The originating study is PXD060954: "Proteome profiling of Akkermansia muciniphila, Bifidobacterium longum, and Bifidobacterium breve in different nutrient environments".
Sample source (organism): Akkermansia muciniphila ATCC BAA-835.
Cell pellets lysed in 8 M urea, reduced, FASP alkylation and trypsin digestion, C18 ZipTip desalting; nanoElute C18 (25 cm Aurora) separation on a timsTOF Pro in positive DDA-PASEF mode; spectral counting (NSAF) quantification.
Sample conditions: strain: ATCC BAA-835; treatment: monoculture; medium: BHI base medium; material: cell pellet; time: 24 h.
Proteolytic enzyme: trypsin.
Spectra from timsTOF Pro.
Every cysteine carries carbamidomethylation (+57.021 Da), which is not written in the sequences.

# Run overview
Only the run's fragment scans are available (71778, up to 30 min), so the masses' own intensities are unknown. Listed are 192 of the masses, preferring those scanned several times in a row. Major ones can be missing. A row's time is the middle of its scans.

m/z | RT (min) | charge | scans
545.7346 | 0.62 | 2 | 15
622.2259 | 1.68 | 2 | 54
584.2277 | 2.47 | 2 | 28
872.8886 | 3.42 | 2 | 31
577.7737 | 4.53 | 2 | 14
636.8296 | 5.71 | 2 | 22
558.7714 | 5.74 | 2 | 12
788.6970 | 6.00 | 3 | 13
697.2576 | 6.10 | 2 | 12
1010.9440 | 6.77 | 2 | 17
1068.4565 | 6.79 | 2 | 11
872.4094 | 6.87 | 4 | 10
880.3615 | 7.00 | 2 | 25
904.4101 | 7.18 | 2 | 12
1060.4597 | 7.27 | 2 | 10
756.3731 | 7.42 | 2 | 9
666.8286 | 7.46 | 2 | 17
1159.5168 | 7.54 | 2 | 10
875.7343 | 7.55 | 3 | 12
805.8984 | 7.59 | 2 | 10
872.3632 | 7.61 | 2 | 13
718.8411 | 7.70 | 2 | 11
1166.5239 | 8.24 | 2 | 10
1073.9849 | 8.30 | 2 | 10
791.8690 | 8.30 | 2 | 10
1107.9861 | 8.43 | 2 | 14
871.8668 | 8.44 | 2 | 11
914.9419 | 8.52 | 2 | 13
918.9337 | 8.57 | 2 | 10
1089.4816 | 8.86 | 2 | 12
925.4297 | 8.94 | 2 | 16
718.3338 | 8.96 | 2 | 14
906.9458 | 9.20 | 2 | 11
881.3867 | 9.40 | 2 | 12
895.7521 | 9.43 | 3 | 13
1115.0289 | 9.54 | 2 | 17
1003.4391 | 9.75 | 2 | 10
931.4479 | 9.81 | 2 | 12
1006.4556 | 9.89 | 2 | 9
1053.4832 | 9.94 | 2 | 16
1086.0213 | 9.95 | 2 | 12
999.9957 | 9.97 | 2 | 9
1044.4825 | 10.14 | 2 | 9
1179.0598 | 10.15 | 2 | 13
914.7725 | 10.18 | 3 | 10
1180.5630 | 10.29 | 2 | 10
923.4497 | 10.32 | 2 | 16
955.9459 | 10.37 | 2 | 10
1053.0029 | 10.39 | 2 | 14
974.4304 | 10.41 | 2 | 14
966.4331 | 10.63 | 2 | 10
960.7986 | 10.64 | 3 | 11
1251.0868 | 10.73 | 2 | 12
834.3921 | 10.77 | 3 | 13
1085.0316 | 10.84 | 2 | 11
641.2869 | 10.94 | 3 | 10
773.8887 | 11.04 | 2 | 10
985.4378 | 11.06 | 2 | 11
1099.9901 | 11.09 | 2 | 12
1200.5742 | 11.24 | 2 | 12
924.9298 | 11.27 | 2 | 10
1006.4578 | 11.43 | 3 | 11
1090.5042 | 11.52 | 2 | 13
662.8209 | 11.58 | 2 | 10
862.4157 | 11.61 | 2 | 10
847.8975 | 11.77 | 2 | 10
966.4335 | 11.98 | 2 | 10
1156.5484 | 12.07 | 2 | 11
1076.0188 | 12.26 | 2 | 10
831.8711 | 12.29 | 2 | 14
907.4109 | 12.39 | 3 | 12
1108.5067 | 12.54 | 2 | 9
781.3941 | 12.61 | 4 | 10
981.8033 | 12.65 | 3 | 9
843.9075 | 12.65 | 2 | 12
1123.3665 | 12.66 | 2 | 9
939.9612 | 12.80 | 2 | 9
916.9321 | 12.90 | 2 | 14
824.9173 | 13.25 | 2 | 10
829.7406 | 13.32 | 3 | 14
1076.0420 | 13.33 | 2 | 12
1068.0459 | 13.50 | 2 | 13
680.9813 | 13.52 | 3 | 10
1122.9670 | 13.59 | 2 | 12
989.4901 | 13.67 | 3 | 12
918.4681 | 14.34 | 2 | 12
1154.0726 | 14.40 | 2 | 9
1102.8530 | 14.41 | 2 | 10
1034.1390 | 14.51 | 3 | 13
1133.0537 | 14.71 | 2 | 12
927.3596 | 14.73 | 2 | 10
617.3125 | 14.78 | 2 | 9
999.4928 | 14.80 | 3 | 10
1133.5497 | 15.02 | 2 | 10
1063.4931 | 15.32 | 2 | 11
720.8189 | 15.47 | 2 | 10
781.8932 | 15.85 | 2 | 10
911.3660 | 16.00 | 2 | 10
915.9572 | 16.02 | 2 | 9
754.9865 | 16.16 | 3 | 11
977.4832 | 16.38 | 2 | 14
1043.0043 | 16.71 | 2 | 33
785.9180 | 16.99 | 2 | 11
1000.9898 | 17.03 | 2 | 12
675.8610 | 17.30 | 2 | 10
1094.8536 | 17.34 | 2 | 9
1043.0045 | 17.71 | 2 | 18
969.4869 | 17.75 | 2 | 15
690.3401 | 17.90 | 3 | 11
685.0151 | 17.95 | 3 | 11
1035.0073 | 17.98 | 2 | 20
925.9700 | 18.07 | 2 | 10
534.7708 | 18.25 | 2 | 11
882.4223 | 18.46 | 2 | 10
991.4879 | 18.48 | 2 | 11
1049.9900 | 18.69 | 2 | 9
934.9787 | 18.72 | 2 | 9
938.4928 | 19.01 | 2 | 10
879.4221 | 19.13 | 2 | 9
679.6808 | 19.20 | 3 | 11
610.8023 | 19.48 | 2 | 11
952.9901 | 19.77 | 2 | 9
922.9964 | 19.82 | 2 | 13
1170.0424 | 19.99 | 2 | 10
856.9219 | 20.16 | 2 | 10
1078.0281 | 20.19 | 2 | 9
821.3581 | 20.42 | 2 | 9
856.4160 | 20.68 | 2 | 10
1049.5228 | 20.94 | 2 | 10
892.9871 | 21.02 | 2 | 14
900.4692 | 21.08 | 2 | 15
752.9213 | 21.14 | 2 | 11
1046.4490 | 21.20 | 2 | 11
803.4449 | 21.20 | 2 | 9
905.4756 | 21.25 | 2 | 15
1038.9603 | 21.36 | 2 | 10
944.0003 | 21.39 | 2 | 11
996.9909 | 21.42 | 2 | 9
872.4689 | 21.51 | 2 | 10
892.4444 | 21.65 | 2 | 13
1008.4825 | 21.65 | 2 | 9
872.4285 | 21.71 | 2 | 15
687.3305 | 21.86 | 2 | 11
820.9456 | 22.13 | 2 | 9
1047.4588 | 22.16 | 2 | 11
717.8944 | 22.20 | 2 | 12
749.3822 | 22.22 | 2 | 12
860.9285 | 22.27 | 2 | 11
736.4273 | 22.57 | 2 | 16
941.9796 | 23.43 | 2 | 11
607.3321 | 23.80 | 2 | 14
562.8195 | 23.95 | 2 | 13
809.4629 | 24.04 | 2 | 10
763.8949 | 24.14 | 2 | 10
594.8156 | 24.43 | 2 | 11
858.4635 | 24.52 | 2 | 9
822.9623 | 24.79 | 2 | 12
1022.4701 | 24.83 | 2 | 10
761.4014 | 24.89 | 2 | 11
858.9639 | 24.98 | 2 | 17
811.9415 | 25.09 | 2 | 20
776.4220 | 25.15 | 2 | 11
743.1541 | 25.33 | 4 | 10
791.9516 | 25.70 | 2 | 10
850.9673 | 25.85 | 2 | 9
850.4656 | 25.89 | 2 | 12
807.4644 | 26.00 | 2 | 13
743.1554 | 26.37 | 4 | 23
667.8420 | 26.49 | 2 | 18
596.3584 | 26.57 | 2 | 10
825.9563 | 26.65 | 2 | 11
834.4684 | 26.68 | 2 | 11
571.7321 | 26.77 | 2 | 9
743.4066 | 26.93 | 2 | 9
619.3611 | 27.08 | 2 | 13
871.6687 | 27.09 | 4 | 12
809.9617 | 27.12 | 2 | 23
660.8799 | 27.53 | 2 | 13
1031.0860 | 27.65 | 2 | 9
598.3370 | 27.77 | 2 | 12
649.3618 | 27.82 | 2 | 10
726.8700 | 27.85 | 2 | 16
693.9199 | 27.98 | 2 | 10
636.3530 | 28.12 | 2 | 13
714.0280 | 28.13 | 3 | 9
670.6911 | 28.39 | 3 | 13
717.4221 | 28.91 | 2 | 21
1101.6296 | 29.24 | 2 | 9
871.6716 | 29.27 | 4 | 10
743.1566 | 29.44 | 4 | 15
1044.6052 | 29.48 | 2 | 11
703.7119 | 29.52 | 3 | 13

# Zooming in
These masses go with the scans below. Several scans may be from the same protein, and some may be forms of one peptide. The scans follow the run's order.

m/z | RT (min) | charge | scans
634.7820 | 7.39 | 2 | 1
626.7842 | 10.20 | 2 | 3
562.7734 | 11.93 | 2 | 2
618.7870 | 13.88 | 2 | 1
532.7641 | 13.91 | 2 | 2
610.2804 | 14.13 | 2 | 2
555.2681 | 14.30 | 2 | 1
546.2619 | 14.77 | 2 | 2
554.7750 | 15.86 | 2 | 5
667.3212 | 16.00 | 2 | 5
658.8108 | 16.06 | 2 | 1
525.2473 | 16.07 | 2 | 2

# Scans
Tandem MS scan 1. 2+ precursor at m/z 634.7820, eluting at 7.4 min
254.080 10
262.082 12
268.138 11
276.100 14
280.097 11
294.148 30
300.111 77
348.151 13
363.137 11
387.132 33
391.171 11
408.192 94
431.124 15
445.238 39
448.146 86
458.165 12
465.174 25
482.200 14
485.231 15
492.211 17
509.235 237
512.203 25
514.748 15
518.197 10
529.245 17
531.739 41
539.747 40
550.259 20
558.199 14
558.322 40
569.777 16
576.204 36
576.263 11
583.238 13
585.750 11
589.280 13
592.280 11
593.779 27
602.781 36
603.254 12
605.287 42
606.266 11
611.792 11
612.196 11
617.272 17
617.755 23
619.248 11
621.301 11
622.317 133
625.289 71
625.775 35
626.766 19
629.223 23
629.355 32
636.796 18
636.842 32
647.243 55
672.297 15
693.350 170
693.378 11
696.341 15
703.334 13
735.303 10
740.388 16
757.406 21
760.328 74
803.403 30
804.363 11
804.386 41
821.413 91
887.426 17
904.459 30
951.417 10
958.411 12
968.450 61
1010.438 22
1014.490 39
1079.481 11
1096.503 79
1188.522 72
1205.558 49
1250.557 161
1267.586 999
Top hit: GDQM[Oxidation]QALTNM[Oxidation]K (secure)
Assignments: 509.235: y4+; 693.350: y6+; 622.317: y5+; 408.192: y3+; 821.413: y7+; 448.146: b4+; 1096.503: y9+; 760.328: b7+; 968.450: y8+; 647.243: b6+; 605.287: y5-NH3+; 804.386: y7-NH3+; 539.747: y9-H2O++; 558.322: y5-CH4SO+; 445.238: y4-CH4SO+; 576.204: b5+; 602.781: parent-CH4SO++; 625.775: parent-H2O++; 629.355: y6-CH4SO+; 294.148: y2+; 803.403: y7-H2O+; 512.203: b5-CH4SO+; 629.223: b6-H2O+; 492.211: y4-NH3+; 431.124: b4-NH3+; 558.199: b5-H2O+; 1079.481: y9-NH3+; 619.248: a6+; 606.266: y10++; 951.417: y8-NH3+

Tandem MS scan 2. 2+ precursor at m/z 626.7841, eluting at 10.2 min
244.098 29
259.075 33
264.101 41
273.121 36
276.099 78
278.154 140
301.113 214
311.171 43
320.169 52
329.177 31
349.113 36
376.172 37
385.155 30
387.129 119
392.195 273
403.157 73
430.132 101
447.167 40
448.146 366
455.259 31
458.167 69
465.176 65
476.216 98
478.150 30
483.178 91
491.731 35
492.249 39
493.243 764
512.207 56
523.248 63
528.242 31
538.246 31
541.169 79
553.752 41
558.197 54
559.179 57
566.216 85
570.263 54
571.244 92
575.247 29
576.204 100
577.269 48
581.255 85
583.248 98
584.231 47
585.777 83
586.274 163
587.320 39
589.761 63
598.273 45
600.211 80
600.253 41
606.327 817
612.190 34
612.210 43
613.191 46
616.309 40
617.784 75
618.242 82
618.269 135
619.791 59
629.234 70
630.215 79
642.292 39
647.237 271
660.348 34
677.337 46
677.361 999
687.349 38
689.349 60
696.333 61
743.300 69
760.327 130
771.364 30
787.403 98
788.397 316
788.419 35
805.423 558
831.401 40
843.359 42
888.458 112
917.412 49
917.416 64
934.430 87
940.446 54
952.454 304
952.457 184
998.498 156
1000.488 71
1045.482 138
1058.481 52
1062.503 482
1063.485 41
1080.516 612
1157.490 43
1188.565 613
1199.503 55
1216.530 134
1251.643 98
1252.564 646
Relative to scan 1, this peptide measures about 16.00 Da lighter. Shared peaks include that scan's b4+, b5+, b6+ and b7+. Shifted by that mass: scan 1's y2+ to 278.154, y3+ to 392.195, y4+ to 493.243, y5+ to 606.327, y6+ to 677.361.
Top hit: GDQM[Oxidation]QALTNMK (secure)
Assignments: 677.361: y6+; 606.327: y5+; 493.243: y4+; 1252.564: parent+; 1080.516: y9+; 805.423: y7+; 1062.503: y9-H2O+; 448.146: b4+; 788.397: y7-NH3+; 392.195: y3+; 647.237: b6+; 301.113: b3+; 952.457: y8+; 278.154: y2+; 618.269: parent-NH3++; 760.327: b7+; 888.458: y8-CH4SO+; 430.132: b4-H2O+; 576.204: b5+; 476.216: y4-NH3+; 583.248: b6-CH4SO+; 787.403: y7-H2O+; 630.215: b6-NH3+; 276.099: internal-QM[Oxidation]; 617.784: parent-H2O++; 629.234: b6-H2O+; 743.300: b7-NH3+; 589.761: y10-NH3++; 696.333: b7-CH4SO+; 559.179: b5-NH3+; 512.207: b5-CH4SO+; 558.197: b5-H2O+; 598.273: y10++; 843.359: b8-H2O+; 1063.485: y9-NH3+; 273.121: a3+

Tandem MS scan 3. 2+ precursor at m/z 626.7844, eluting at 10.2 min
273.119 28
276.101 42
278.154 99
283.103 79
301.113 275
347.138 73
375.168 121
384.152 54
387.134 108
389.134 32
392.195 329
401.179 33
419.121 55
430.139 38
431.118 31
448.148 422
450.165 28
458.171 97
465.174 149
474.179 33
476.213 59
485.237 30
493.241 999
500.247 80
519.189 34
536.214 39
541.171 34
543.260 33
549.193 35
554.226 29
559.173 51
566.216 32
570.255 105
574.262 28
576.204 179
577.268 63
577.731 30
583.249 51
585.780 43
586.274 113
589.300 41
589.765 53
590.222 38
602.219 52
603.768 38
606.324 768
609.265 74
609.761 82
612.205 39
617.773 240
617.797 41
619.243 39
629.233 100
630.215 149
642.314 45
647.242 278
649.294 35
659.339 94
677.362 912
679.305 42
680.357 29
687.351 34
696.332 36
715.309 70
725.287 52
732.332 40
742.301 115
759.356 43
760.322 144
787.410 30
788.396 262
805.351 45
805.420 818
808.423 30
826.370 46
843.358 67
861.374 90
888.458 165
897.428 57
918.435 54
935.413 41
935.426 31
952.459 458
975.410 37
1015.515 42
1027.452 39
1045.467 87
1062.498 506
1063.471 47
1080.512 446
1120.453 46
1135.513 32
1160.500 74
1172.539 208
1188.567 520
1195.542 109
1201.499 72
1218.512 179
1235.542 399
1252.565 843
The same precursor as scan 2 and at about the same time. Recurring here: that scan's y2+, y3+, y4+, y5+, y6+, y7+, y8+ and y9+.
Top hit: GDQM[Oxidation]QALTNMK (secure)
Assignments: 493.241: y4+; 677.362: y6+; 1252.565: parent+; 805.420: y7+; 606.324: y5+; 1062.498: y9-H2O+; 952.459: y8+; 1080.512: y9+; 448.148: b4+; 392.195: y3+; 647.242: b6+; 301.113: b3+; 788.396: y7-NH3+; 617.773: parent-H2O++; 576.204: b5+; 888.458: y8-CH4SO+; 630.215: b6-NH3+; 760.322: b7+; 375.168: y3-NH3+; 1195.542: y10+; 629.233: b6-H2O+; 278.154: y2+; 861.374: b8+; 283.103: b3-H2O+; 347.138: internal-M[Oxidation]QA; 843.358: b8-H2O+; 476.213: y4-NH3+; 384.152: b4-CH4SO+; 589.765: y10-NH3++; 559.173: b5-NH3+; 276.101: internal-QM[Oxidation]; 589.300: y5-NH3+; 732.332: a7+; 430.139: b4-H2O+; 975.410: b9+; 696.332: b7-CH4SO+; 935.426: y8-NH3+; 431.118: b4-NH3+; 787.410: y7-H2O+; 273.119: a3+

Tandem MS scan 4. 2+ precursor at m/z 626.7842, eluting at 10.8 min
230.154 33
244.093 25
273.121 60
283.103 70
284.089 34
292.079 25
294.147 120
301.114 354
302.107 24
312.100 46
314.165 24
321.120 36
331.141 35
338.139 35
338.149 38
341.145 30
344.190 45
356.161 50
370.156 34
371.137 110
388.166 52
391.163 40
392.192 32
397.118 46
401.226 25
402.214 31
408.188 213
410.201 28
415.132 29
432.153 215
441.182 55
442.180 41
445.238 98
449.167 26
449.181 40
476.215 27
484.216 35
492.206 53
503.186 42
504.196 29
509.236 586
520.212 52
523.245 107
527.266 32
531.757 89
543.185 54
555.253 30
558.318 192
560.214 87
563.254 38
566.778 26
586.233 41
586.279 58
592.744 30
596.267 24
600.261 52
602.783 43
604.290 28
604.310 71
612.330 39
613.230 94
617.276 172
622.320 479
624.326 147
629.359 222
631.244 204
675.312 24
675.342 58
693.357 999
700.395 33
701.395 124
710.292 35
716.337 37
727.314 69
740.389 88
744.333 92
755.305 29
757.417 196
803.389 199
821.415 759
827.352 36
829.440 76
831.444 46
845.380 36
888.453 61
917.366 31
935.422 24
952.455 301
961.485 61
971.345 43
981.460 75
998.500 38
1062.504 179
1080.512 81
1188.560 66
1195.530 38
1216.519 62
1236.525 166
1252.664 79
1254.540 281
Same precursor as scan 2. A modification may sit on another residue here, which would move the fragments between the two sites. Shared peaks include that scan's b3+, y8+ and y9+.
Top hit: GDQMQALTNM[Oxidation]K (secure)
Assignments: 693.357: y6+; 821.415: y7+; 509.236: y4+; 622.320: y5+; 301.114: b3+; 952.455: y8+; 629.359: y6-CH4SO+; 432.153: b4+; 408.188: y3+; 631.244: b6+; 757.417: y7-CH4SO+; 1062.504: y9-H2O+; 294.147: y2+; 445.238: y4-CH4SO+; 744.333: b7+; 531.757: y9-H2O++; 560.214: b5+; 1080.512: y9+; 604.310: y5-H2O+; 283.103: b3-H2O+; 888.453: y8-CH4SO+; 273.121: a3+; 675.342: y6-H2O+; 543.185: b5-NH3+; 492.206: y4-NH3+; 388.166: internal-QMQ; 344.190: y3-CH4SO+; 503.186: internal-DQMQ; 391.163: y3-NH3+; 1195.530: y10+; 716.337: a7+; 845.380: b8+; 331.141: internal-MQA; 284.089: b3-NH3+; 476.215: internal-LTNM[Oxidation]; 244.093: internal-DQ; 935.422: y8-NH3+

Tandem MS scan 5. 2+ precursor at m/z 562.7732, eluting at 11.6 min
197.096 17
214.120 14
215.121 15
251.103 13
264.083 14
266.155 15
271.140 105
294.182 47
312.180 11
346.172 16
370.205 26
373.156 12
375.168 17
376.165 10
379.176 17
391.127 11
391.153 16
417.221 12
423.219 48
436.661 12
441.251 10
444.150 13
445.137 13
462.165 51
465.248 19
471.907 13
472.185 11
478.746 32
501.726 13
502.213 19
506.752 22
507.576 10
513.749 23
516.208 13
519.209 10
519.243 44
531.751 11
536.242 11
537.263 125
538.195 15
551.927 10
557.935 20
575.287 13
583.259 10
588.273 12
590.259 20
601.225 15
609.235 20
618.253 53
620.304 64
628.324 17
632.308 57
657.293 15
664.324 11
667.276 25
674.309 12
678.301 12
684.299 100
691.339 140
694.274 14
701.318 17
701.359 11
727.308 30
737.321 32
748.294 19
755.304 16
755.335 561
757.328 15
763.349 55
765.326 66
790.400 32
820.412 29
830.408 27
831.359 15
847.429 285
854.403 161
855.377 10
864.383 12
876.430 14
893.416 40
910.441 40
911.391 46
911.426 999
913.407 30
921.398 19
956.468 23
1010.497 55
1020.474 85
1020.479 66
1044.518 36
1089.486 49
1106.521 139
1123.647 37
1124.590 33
Top hit: NVGVAM[Oxidation]NEFK (secure)
Assignments: 911.426: y8+; 755.335: y6+; 847.429: y8-CH4SO+; 854.403: y7+; 691.339: y6-CH4SO+; 537.263: y4+; 271.140: b3+; 684.299: y5+; 620.304: y5-CH4SO+; 1010.497: y9+; 462.165: internal-AM[Oxidation]NE; 423.219: y3+; 294.182: y2+; 893.416: y8-H2O+; 737.321: y6-H2O+; 790.400: y7-CH4SO+; 370.205: b4+; 667.276: y5-NH3+; 197.096: b2-NH3+; 375.168: internal-GVAM[Oxidation]; 831.359: b8+; 538.195: internal-M[Oxidation]NEF; 214.120: b2+; 588.273: b6+; 391.127: internal-M[Oxidation]NE; 441.251: b5+

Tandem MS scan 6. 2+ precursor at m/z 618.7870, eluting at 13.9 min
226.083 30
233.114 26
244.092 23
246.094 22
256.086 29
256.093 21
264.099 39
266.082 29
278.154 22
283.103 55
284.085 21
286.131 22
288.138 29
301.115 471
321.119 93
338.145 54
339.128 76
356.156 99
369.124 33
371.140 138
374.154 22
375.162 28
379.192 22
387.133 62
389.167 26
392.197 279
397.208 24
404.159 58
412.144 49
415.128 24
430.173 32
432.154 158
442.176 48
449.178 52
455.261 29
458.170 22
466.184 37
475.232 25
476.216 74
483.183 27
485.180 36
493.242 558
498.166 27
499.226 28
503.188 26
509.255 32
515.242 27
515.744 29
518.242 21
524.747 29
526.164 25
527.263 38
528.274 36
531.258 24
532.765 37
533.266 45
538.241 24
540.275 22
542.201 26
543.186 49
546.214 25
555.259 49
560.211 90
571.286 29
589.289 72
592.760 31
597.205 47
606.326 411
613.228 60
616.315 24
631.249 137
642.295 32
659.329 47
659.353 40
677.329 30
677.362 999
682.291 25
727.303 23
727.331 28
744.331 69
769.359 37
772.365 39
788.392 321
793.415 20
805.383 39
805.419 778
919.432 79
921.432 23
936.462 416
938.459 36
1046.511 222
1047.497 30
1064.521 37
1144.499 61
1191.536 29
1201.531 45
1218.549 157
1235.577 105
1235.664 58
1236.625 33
Against scan 2, this peptide measures about 15.99 Da lighter. Recurring here: scan 2's b3+, y2+, y3+, y4+, y5+, y6+ and y7+. Shifted by that mass: scan 2's b4+ to 432.154, b5+ to 560.211, b6+ to 631.249, b7+ to 744.331, y8+ to 936.462.
Top hit: GDQMQALTNMK (secure)
Assignments: 677.362: y6+; 805.419: y7+; 493.242: y4+; 301.115: b3+; 936.462: y8+; 606.326: y5+; 788.392: y7-NH3+; 392.197: y3+; 1046.511: y9-H2O+; 432.154: b4+; 631.249: b6+; 560.211: b5+; 919.432: y8-NH3+; 476.216: y4-NH3+; 744.331: b7+; 404.159: a4+; 283.103: b3-H2O+; 543.186: b5-NH3+; 533.266: y9++ 13C; 659.353: y6-H2O+; 532.765: y9++; 1064.521: y9+; 1047.497: y9-NH3+; 542.201: b5-H2O+; 503.188: internal-DQMQ; 475.232: y4-H2O+; 415.128: b4-NH3+; 244.092: internal-DQ; 727.303: b7-NH3+; 278.154: y2+; 284.085: b3-NH3+

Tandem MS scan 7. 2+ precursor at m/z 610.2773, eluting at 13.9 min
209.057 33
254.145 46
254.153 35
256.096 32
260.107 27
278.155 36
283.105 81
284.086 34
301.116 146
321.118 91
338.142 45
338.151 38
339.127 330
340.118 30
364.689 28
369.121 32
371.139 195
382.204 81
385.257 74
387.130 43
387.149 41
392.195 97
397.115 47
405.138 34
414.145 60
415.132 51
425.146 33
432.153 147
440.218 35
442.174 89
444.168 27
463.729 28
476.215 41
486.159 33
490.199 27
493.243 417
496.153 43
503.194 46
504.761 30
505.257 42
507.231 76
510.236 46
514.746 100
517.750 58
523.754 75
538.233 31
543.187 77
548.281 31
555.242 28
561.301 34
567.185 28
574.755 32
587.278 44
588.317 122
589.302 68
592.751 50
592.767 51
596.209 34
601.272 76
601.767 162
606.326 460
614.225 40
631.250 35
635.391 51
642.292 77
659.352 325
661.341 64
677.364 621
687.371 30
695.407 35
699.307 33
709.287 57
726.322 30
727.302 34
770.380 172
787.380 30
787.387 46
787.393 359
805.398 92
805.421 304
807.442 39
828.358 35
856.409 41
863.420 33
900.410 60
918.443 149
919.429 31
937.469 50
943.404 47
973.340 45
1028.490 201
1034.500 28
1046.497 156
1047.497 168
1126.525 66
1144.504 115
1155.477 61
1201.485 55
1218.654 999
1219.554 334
Compared with scan 6, this peptide measures about 17.02 Da lighter. The peaks in common include scan 6's b3+, b4+, y2+, y3+, y4+, y5+ and y6+. Moved by the same mass: that scan's b5+ to 543.187, b6+ to 614.225, b7+ to 727.302, y8+ to 919.429, y9+ to 1047.497.
Top hit: GDQMQ[Ammonia-loss]ALTNMK (favoured)
Assignments: 677.364: y6+; 606.326: y5+; 493.243: y4+; 659.352: y6-H2O+; 371.139: internal-QMQ[Ammonia-loss]; 770.380: y7-H2O+; 1047.497: y9+; 601.767: parent-NH3++; 432.153: b4+; 301.116: b3+; 588.317: y5-H2O+; 1144.504: y10-H2O+; 392.195: y3+; 442.174: internal-QMQ[Ammonia-loss]A; 283.105: b3-H2O+; 543.187: b5+; 601.272: parent-H2O++; 589.302: y5-NH3+; 414.145: b4-H2O+; 709.287: b7-H2O+; 415.132: b4-NH3+; 476.215: y4-NH3+; 614.225: b6+; 278.155: y2+; 828.358: b8+; 284.086: b3-NH3+; 727.302: b7+; 596.209: b6-H2O+; 699.307: a7+; 919.429: y8+

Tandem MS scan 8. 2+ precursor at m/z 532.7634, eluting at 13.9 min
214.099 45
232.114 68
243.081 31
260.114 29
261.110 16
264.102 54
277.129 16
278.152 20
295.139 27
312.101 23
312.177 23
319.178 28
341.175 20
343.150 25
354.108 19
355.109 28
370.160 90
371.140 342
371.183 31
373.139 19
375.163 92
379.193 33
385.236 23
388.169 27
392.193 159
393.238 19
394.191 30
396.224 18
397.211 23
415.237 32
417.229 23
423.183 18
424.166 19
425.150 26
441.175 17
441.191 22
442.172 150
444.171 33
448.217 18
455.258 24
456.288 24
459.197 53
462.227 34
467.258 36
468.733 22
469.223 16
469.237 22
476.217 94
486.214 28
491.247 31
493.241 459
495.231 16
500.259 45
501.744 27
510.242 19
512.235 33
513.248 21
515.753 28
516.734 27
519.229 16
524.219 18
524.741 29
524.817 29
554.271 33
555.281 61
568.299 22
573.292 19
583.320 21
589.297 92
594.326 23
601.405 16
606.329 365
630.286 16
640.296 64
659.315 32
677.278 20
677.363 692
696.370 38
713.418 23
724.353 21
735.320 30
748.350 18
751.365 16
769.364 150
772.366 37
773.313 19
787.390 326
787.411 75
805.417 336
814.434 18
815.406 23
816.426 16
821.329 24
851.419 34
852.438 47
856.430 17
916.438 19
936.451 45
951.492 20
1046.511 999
Against scan 6, the neutral mass is about 172.05 Da lighter. The peaks in common include that scan's y2+, y3+, y4+, y5+, y6+, y7+ and y8+. Shifted by that mass: scan 6's b5+ to 388.169 (b3+ here), b6+ to 459.197 (b4+ here).
Top hit: QMQALTNMK (secure)
Assignments: 677.363: y6+; 493.241: y4+; 606.329: y5+; 371.140: b3-NH3+; 805.417: y7+; 392.193: y3+; 442.172: b4-NH3+; 769.364: b7-H2O+; 476.217: y4-NH3+; 375.163: y3-NH3+; 589.297: y5-NH3+; 370.160: b3-H2O+; 787.411: y7-H2O+; 232.114: a2+; 459.197: b4+; 936.451: y8+; 554.271: b5-H2O+; 243.081: b2-NH3+; 388.169: b3+; 469.237: y8++ 13C; 441.191: b4-H2O+; 468.733: y8++; 278.152: y2+

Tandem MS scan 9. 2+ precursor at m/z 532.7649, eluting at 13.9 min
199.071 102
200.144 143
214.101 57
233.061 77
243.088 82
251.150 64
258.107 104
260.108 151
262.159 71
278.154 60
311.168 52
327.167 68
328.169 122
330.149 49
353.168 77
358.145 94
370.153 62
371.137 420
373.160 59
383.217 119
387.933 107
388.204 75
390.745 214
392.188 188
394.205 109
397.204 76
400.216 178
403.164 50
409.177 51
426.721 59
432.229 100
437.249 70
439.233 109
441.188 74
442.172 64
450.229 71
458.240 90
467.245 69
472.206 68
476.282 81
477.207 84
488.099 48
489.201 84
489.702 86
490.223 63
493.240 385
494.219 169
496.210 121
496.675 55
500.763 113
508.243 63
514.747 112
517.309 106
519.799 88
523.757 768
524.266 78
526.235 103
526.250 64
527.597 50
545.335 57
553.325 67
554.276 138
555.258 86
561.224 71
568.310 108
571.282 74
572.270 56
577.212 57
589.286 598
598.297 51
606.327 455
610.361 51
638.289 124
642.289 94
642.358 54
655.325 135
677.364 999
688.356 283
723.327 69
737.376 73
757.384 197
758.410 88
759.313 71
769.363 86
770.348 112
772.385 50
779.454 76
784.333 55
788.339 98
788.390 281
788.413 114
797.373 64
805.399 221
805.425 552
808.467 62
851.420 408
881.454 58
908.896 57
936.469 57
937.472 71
The same precursor as scan 8 and at about the same time. The peaks in common include that scan's y2+, y4+, y5+, y6+, y7+ and y8+.
Top hit: QMQALTNMK (secure)
Assignments: 677.364: y6+; 523.757: parent-H2O++; 805.425: y7+; 606.327: y5+; 371.137: b3-NH3+; 493.240: y4+; 788.390: y7-NH3+; 260.108: b2+; 554.276: b5-H2O+; 655.325: b6-H2O+; 770.348: b7-NH3+; 394.205: y7-H2O++; 555.258: b5-NH3+; 769.363: b7-H2O+; 441.188: b4-H2O+; 442.172: b4-NH3+; 370.153: b3-H2O+; 278.154: y2+; 936.469: y8+

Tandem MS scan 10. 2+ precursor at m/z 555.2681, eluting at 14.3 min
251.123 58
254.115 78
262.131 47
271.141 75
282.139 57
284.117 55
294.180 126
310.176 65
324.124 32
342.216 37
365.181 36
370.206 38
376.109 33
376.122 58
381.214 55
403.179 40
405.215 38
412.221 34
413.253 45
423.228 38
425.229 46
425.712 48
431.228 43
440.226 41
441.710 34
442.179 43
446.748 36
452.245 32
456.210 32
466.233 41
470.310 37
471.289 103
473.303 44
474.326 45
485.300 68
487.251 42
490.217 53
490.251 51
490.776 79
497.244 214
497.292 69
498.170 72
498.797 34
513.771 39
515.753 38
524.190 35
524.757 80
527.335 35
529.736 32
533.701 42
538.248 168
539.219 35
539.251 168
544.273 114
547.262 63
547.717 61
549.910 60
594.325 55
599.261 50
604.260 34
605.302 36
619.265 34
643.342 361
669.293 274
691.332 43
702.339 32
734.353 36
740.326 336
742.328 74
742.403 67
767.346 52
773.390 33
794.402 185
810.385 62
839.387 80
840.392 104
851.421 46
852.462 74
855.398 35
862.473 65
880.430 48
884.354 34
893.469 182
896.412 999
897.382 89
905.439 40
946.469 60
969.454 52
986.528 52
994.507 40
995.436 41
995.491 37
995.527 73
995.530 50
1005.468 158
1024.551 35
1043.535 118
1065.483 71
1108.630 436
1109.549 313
Against scan 5, the neutral mass is about 15.01 Da lighter. The peaks in common include that scan's b3+, b4+, y2+ and y3+. Shifted by that mass: that scan's y5+ to 669.293, y6+ to 740.326, y7+ to 839.387, y8+ to 896.412, y9+ to 995.491.
Top hit: NVGVAMN[Deamidated]EFK (secure)
Assignments: 896.412: y8+; 740.326: y6+; 669.293: y5+; 538.248: y4+; 294.180: y2+; 839.387: y7+; 254.115: b3-NH3+; 271.141: b3+; 370.206: b4+; 405.215: y3-H2O+; 423.228: y3+; 995.491: y9+

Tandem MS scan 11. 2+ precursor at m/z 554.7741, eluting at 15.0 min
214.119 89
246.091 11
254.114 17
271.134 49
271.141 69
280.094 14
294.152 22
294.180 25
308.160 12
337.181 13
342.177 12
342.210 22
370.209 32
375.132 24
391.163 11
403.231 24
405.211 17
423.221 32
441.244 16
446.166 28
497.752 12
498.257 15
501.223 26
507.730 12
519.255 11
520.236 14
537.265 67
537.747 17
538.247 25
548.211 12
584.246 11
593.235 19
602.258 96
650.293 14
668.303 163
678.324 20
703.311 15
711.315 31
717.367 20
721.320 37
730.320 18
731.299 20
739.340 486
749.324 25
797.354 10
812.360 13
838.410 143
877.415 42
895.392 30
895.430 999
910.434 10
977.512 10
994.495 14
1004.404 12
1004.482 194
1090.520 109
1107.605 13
Compared with scan 10, the neutral mass is about 0.99 Da lighter. Recurring here: that scan's b3+, b4+, y2+ and y3+. Shifted by that mass: scan 10's y4+ to 537.265, y5+ to 668.303, y6+ to 739.340, y7+ to 838.410, y8+ to 895.430.
Top hit: NVGVAMNEFK (secure)
Assignments: 895.430: y8+; 739.340: y6+; 668.303: y5+; 838.410: y7+; 214.119: b2+; 271.141: b3+; 537.265: y4+; 877.415: y8-H2O+; 370.209: b4+; 423.221: y3+; 446.166: internal-AMNE; 294.180: y2+; 375.132: internal-MNE; 342.210: a4+; 405.211: y3-H2O+; 254.114: b3-NH3+; 441.244: b5+; 650.293: y5-H2O+; 994.495: y9+; 520.236: y4-NH3+; 497.752: y9++; 519.255: y4-H2O+; 391.163: internal-NEF; 246.091: internal-MN; 797.354: b8-H2O+

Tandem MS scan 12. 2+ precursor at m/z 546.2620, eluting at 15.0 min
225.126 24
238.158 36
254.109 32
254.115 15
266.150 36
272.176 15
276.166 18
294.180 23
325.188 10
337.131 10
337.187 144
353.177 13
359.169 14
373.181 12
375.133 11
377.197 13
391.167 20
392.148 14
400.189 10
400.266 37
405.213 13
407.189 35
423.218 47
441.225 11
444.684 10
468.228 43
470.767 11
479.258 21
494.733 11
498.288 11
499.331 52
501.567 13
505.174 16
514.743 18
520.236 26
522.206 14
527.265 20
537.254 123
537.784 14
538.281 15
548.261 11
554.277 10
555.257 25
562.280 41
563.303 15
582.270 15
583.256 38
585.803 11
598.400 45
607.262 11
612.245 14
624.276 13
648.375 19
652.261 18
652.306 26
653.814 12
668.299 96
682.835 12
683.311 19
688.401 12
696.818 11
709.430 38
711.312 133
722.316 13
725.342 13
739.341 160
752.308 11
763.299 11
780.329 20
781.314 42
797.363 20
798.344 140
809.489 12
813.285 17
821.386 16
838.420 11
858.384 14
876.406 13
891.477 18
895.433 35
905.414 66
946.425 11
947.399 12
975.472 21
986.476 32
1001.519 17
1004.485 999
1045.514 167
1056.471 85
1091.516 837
Against scan 11, the neutral mass is about 17.02 Da lighter. Recurring here: that scan's y2+, y3+, y5+, y6+, y7+ and y8+. Shifted by that mass: scan 11's b3+ to 254.115, b4+ to 353.177.
Top hit: N[Ammonia-loss]VGVAMNEFK (favoured)
Assignments: 1091.516: parent+; 739.341: y6+; 798.344: b8+; 537.254: parent-H2O++; 668.299: y5+; 423.218: y3+; 781.314: b8-NH3+; 407.189: b5-NH3+; 895.433: y8+; 520.236: y4-NH3+; 555.257: b6+; 294.180: y2+; 780.329: b8-H2O+; 527.265: a6+; 821.386: y7-NH3+; 254.115: b3+; 353.177: b4+; 405.213: y3-H2O+; 722.316: y6-NH3+; 838.420: y7+; 325.188: a4+

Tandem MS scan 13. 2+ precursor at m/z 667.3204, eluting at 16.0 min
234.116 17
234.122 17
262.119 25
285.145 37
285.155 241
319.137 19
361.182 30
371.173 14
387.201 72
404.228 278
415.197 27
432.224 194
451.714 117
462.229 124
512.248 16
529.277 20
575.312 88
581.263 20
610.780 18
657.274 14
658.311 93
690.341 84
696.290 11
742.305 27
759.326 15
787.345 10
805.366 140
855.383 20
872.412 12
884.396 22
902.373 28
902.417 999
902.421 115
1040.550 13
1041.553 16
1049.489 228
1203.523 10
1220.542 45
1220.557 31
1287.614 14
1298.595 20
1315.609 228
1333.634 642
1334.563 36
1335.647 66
Top hit: LGNFPDDITADR (secure)
Assignments: 1333.634: parent+; 404.228: a4+; 285.155: b3+; 1049.489: y9+; 432.224: b4+; 805.366: y7+; 462.229: y4+; 451.714: y8++; 902.421: y8+; 658.311: parent-H2O++; 575.312: y5+; 690.341: y6+; 1220.557: y11+; 361.182: y3+; 742.305: b7-NH3+; 415.197: b4-NH3+; 855.383: b8-NH3+; 529.277: b5+; 319.137: internal-GNF; 610.780: y11++; 512.248: b5-NH3+; 759.326: b7+; 872.412: b8+; 1203.523: y11-NH3+

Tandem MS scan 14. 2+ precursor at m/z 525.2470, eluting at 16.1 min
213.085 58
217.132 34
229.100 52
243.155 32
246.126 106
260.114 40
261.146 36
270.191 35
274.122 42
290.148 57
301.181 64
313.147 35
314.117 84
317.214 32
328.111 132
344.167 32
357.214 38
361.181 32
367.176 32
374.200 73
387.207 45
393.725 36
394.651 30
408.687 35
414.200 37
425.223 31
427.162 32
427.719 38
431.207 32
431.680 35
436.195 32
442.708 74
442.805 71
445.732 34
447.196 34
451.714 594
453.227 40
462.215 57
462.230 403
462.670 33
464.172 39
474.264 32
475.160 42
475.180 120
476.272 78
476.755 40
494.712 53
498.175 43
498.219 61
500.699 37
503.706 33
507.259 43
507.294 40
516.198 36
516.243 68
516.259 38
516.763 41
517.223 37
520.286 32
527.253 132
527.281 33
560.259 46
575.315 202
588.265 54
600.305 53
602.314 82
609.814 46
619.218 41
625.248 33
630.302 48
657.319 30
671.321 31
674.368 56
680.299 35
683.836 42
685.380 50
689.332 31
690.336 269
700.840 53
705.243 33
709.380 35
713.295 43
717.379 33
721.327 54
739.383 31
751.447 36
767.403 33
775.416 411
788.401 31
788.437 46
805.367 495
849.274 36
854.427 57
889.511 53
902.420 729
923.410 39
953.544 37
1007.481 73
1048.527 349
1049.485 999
Compared with scan 13, the neutral mass is about 284.15 Da lighter. Shared peaks include that scan's y3+, y4+, y5+, y6+, y7+, y8+ and y8++. Moved by the same mass: that scan's b7+ to 475.180 (b4+ here), b8+ to 588.265 (b5+ here).
Top hit: FPDDITADR (secure)
Assignments: 1049.485: parent+; 902.420: y8+; 451.714: y8++; 805.367: y7+; 462.230: y4+; 690.336: y6+; 575.315: y5+; 328.111: internal-PDD; 475.180: b4+; 442.708: y8-H2O++; 516.243: parent-H2O++; 290.148: y2+; 588.265: b5+; 217.132: a2+; 361.181: y3+

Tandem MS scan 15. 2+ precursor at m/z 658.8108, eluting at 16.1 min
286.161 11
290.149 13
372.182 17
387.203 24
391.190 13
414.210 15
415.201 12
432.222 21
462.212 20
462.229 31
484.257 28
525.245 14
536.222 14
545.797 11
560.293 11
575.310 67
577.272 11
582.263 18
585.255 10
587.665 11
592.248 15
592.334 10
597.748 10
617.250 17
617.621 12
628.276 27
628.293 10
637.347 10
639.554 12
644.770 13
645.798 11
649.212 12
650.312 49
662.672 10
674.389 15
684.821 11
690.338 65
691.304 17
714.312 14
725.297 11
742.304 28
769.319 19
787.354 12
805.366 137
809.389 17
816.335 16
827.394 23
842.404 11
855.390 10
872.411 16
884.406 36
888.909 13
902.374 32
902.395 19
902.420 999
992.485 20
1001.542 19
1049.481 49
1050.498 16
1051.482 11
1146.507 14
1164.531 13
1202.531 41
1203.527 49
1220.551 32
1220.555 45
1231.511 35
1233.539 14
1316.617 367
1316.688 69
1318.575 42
Top hit: no peptide assigned

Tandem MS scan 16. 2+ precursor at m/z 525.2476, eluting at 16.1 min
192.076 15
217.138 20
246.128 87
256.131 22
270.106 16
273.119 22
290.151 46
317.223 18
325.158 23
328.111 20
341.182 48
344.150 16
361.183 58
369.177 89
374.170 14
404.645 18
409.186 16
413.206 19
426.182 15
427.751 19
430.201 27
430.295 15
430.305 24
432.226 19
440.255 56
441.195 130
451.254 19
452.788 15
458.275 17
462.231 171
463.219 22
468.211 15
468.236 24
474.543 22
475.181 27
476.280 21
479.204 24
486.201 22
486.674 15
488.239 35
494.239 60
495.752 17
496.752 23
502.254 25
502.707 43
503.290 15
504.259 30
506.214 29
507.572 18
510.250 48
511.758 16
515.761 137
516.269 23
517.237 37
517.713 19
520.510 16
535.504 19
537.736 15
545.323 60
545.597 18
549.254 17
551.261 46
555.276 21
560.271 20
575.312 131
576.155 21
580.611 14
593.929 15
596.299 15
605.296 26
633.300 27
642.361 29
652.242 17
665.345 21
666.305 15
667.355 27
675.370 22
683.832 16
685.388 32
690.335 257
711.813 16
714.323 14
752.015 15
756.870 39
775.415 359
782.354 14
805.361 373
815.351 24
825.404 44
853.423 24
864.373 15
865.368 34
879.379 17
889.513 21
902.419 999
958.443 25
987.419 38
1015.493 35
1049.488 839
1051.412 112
Same precursor as scan 14 and at about the same time. The peaks in common include scan 14's b4+, y2+, y3+, y4+, y5+, y6+, y7+ and y8+.
Top hit: FPDDITADR (secure)
Assignments: 902.419: y8+; 1049.488: parent+; 805.361: y7+; 690.335: y6+; 462.231: y4+; 575.312: y5+; 441.195: internal-PDDI; 361.183: y3+; 290.151: y2+; 475.181: b4+; 273.119: y2-NH3+; 328.111: internal-PDD; 344.150: y3-NH3+

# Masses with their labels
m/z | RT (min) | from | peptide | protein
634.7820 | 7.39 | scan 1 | GDQM[Oxidation]QALTNM[Oxidation]K | Prepilin-type N-terminal cleavage/methylation domain-containing protein (B2UNC1)
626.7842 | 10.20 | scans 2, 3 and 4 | GDQM[Oxidation]QALTNMK | Prepilin-type N-terminal cleavage/methylation domain-containing protein (B2UNC1)
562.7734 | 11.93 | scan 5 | NVGVAM[Oxidation]NEFK | Prepilin-type N-terminal cleavage/methylation domain-containing protein (B2UNC1)
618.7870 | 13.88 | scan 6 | GDQMQALTNMK | Prepilin-type N-terminal cleavage/methylation domain-containing protein (B2UNC1)
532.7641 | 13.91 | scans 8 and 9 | QMQALTNMK | Prepilin-type N-terminal cleavage/methylation domain-containing protein (B2UNC1)
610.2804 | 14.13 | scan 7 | GDQMQ[Ammonia-loss]ALTNMK (uncertain) | Prepilin-type N-terminal cleavage/methylation domain-containing protein (B2UNC1), if the peptide is right
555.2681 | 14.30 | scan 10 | NVGVAMN[Deamidated]EFK | Prepilin-type N-terminal cleavage/methylation domain-containing protein (B2UNC1)
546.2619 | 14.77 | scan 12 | N[Ammonia-loss]VGVAMNEFK (uncertain) | Prepilin-type N-terminal cleavage/methylation domain-containing protein (B2UNC1), if the peptide is right
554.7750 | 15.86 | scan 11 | NVGVAMNEFK | Prepilin-type N-terminal cleavage/methylation domain-containing protein (B2UNC1)
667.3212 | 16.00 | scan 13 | LGNFPDDITADR | Prepilin-type N-terminal cleavage/methylation domain-containing protein (B2UNC1)
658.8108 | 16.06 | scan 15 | unlabelled | -
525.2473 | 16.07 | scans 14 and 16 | FPDDITADR | Prepilin-type N-terminal cleavage/methylation domain-containing protein (B2UNC1)

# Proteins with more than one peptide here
- Scans 1, 2, 3, 4, 5, 6, 8, 9, 10, 11, 13, 14 and 16: 5 peptides of Prepilin-type N-terminal cleavage/methylation domain-containing protein (Amuc_0394, B2UNC1). These scans cover residues 44-64 and 69-80 of its 252 residues. Scans 7 and 12 may belong here too.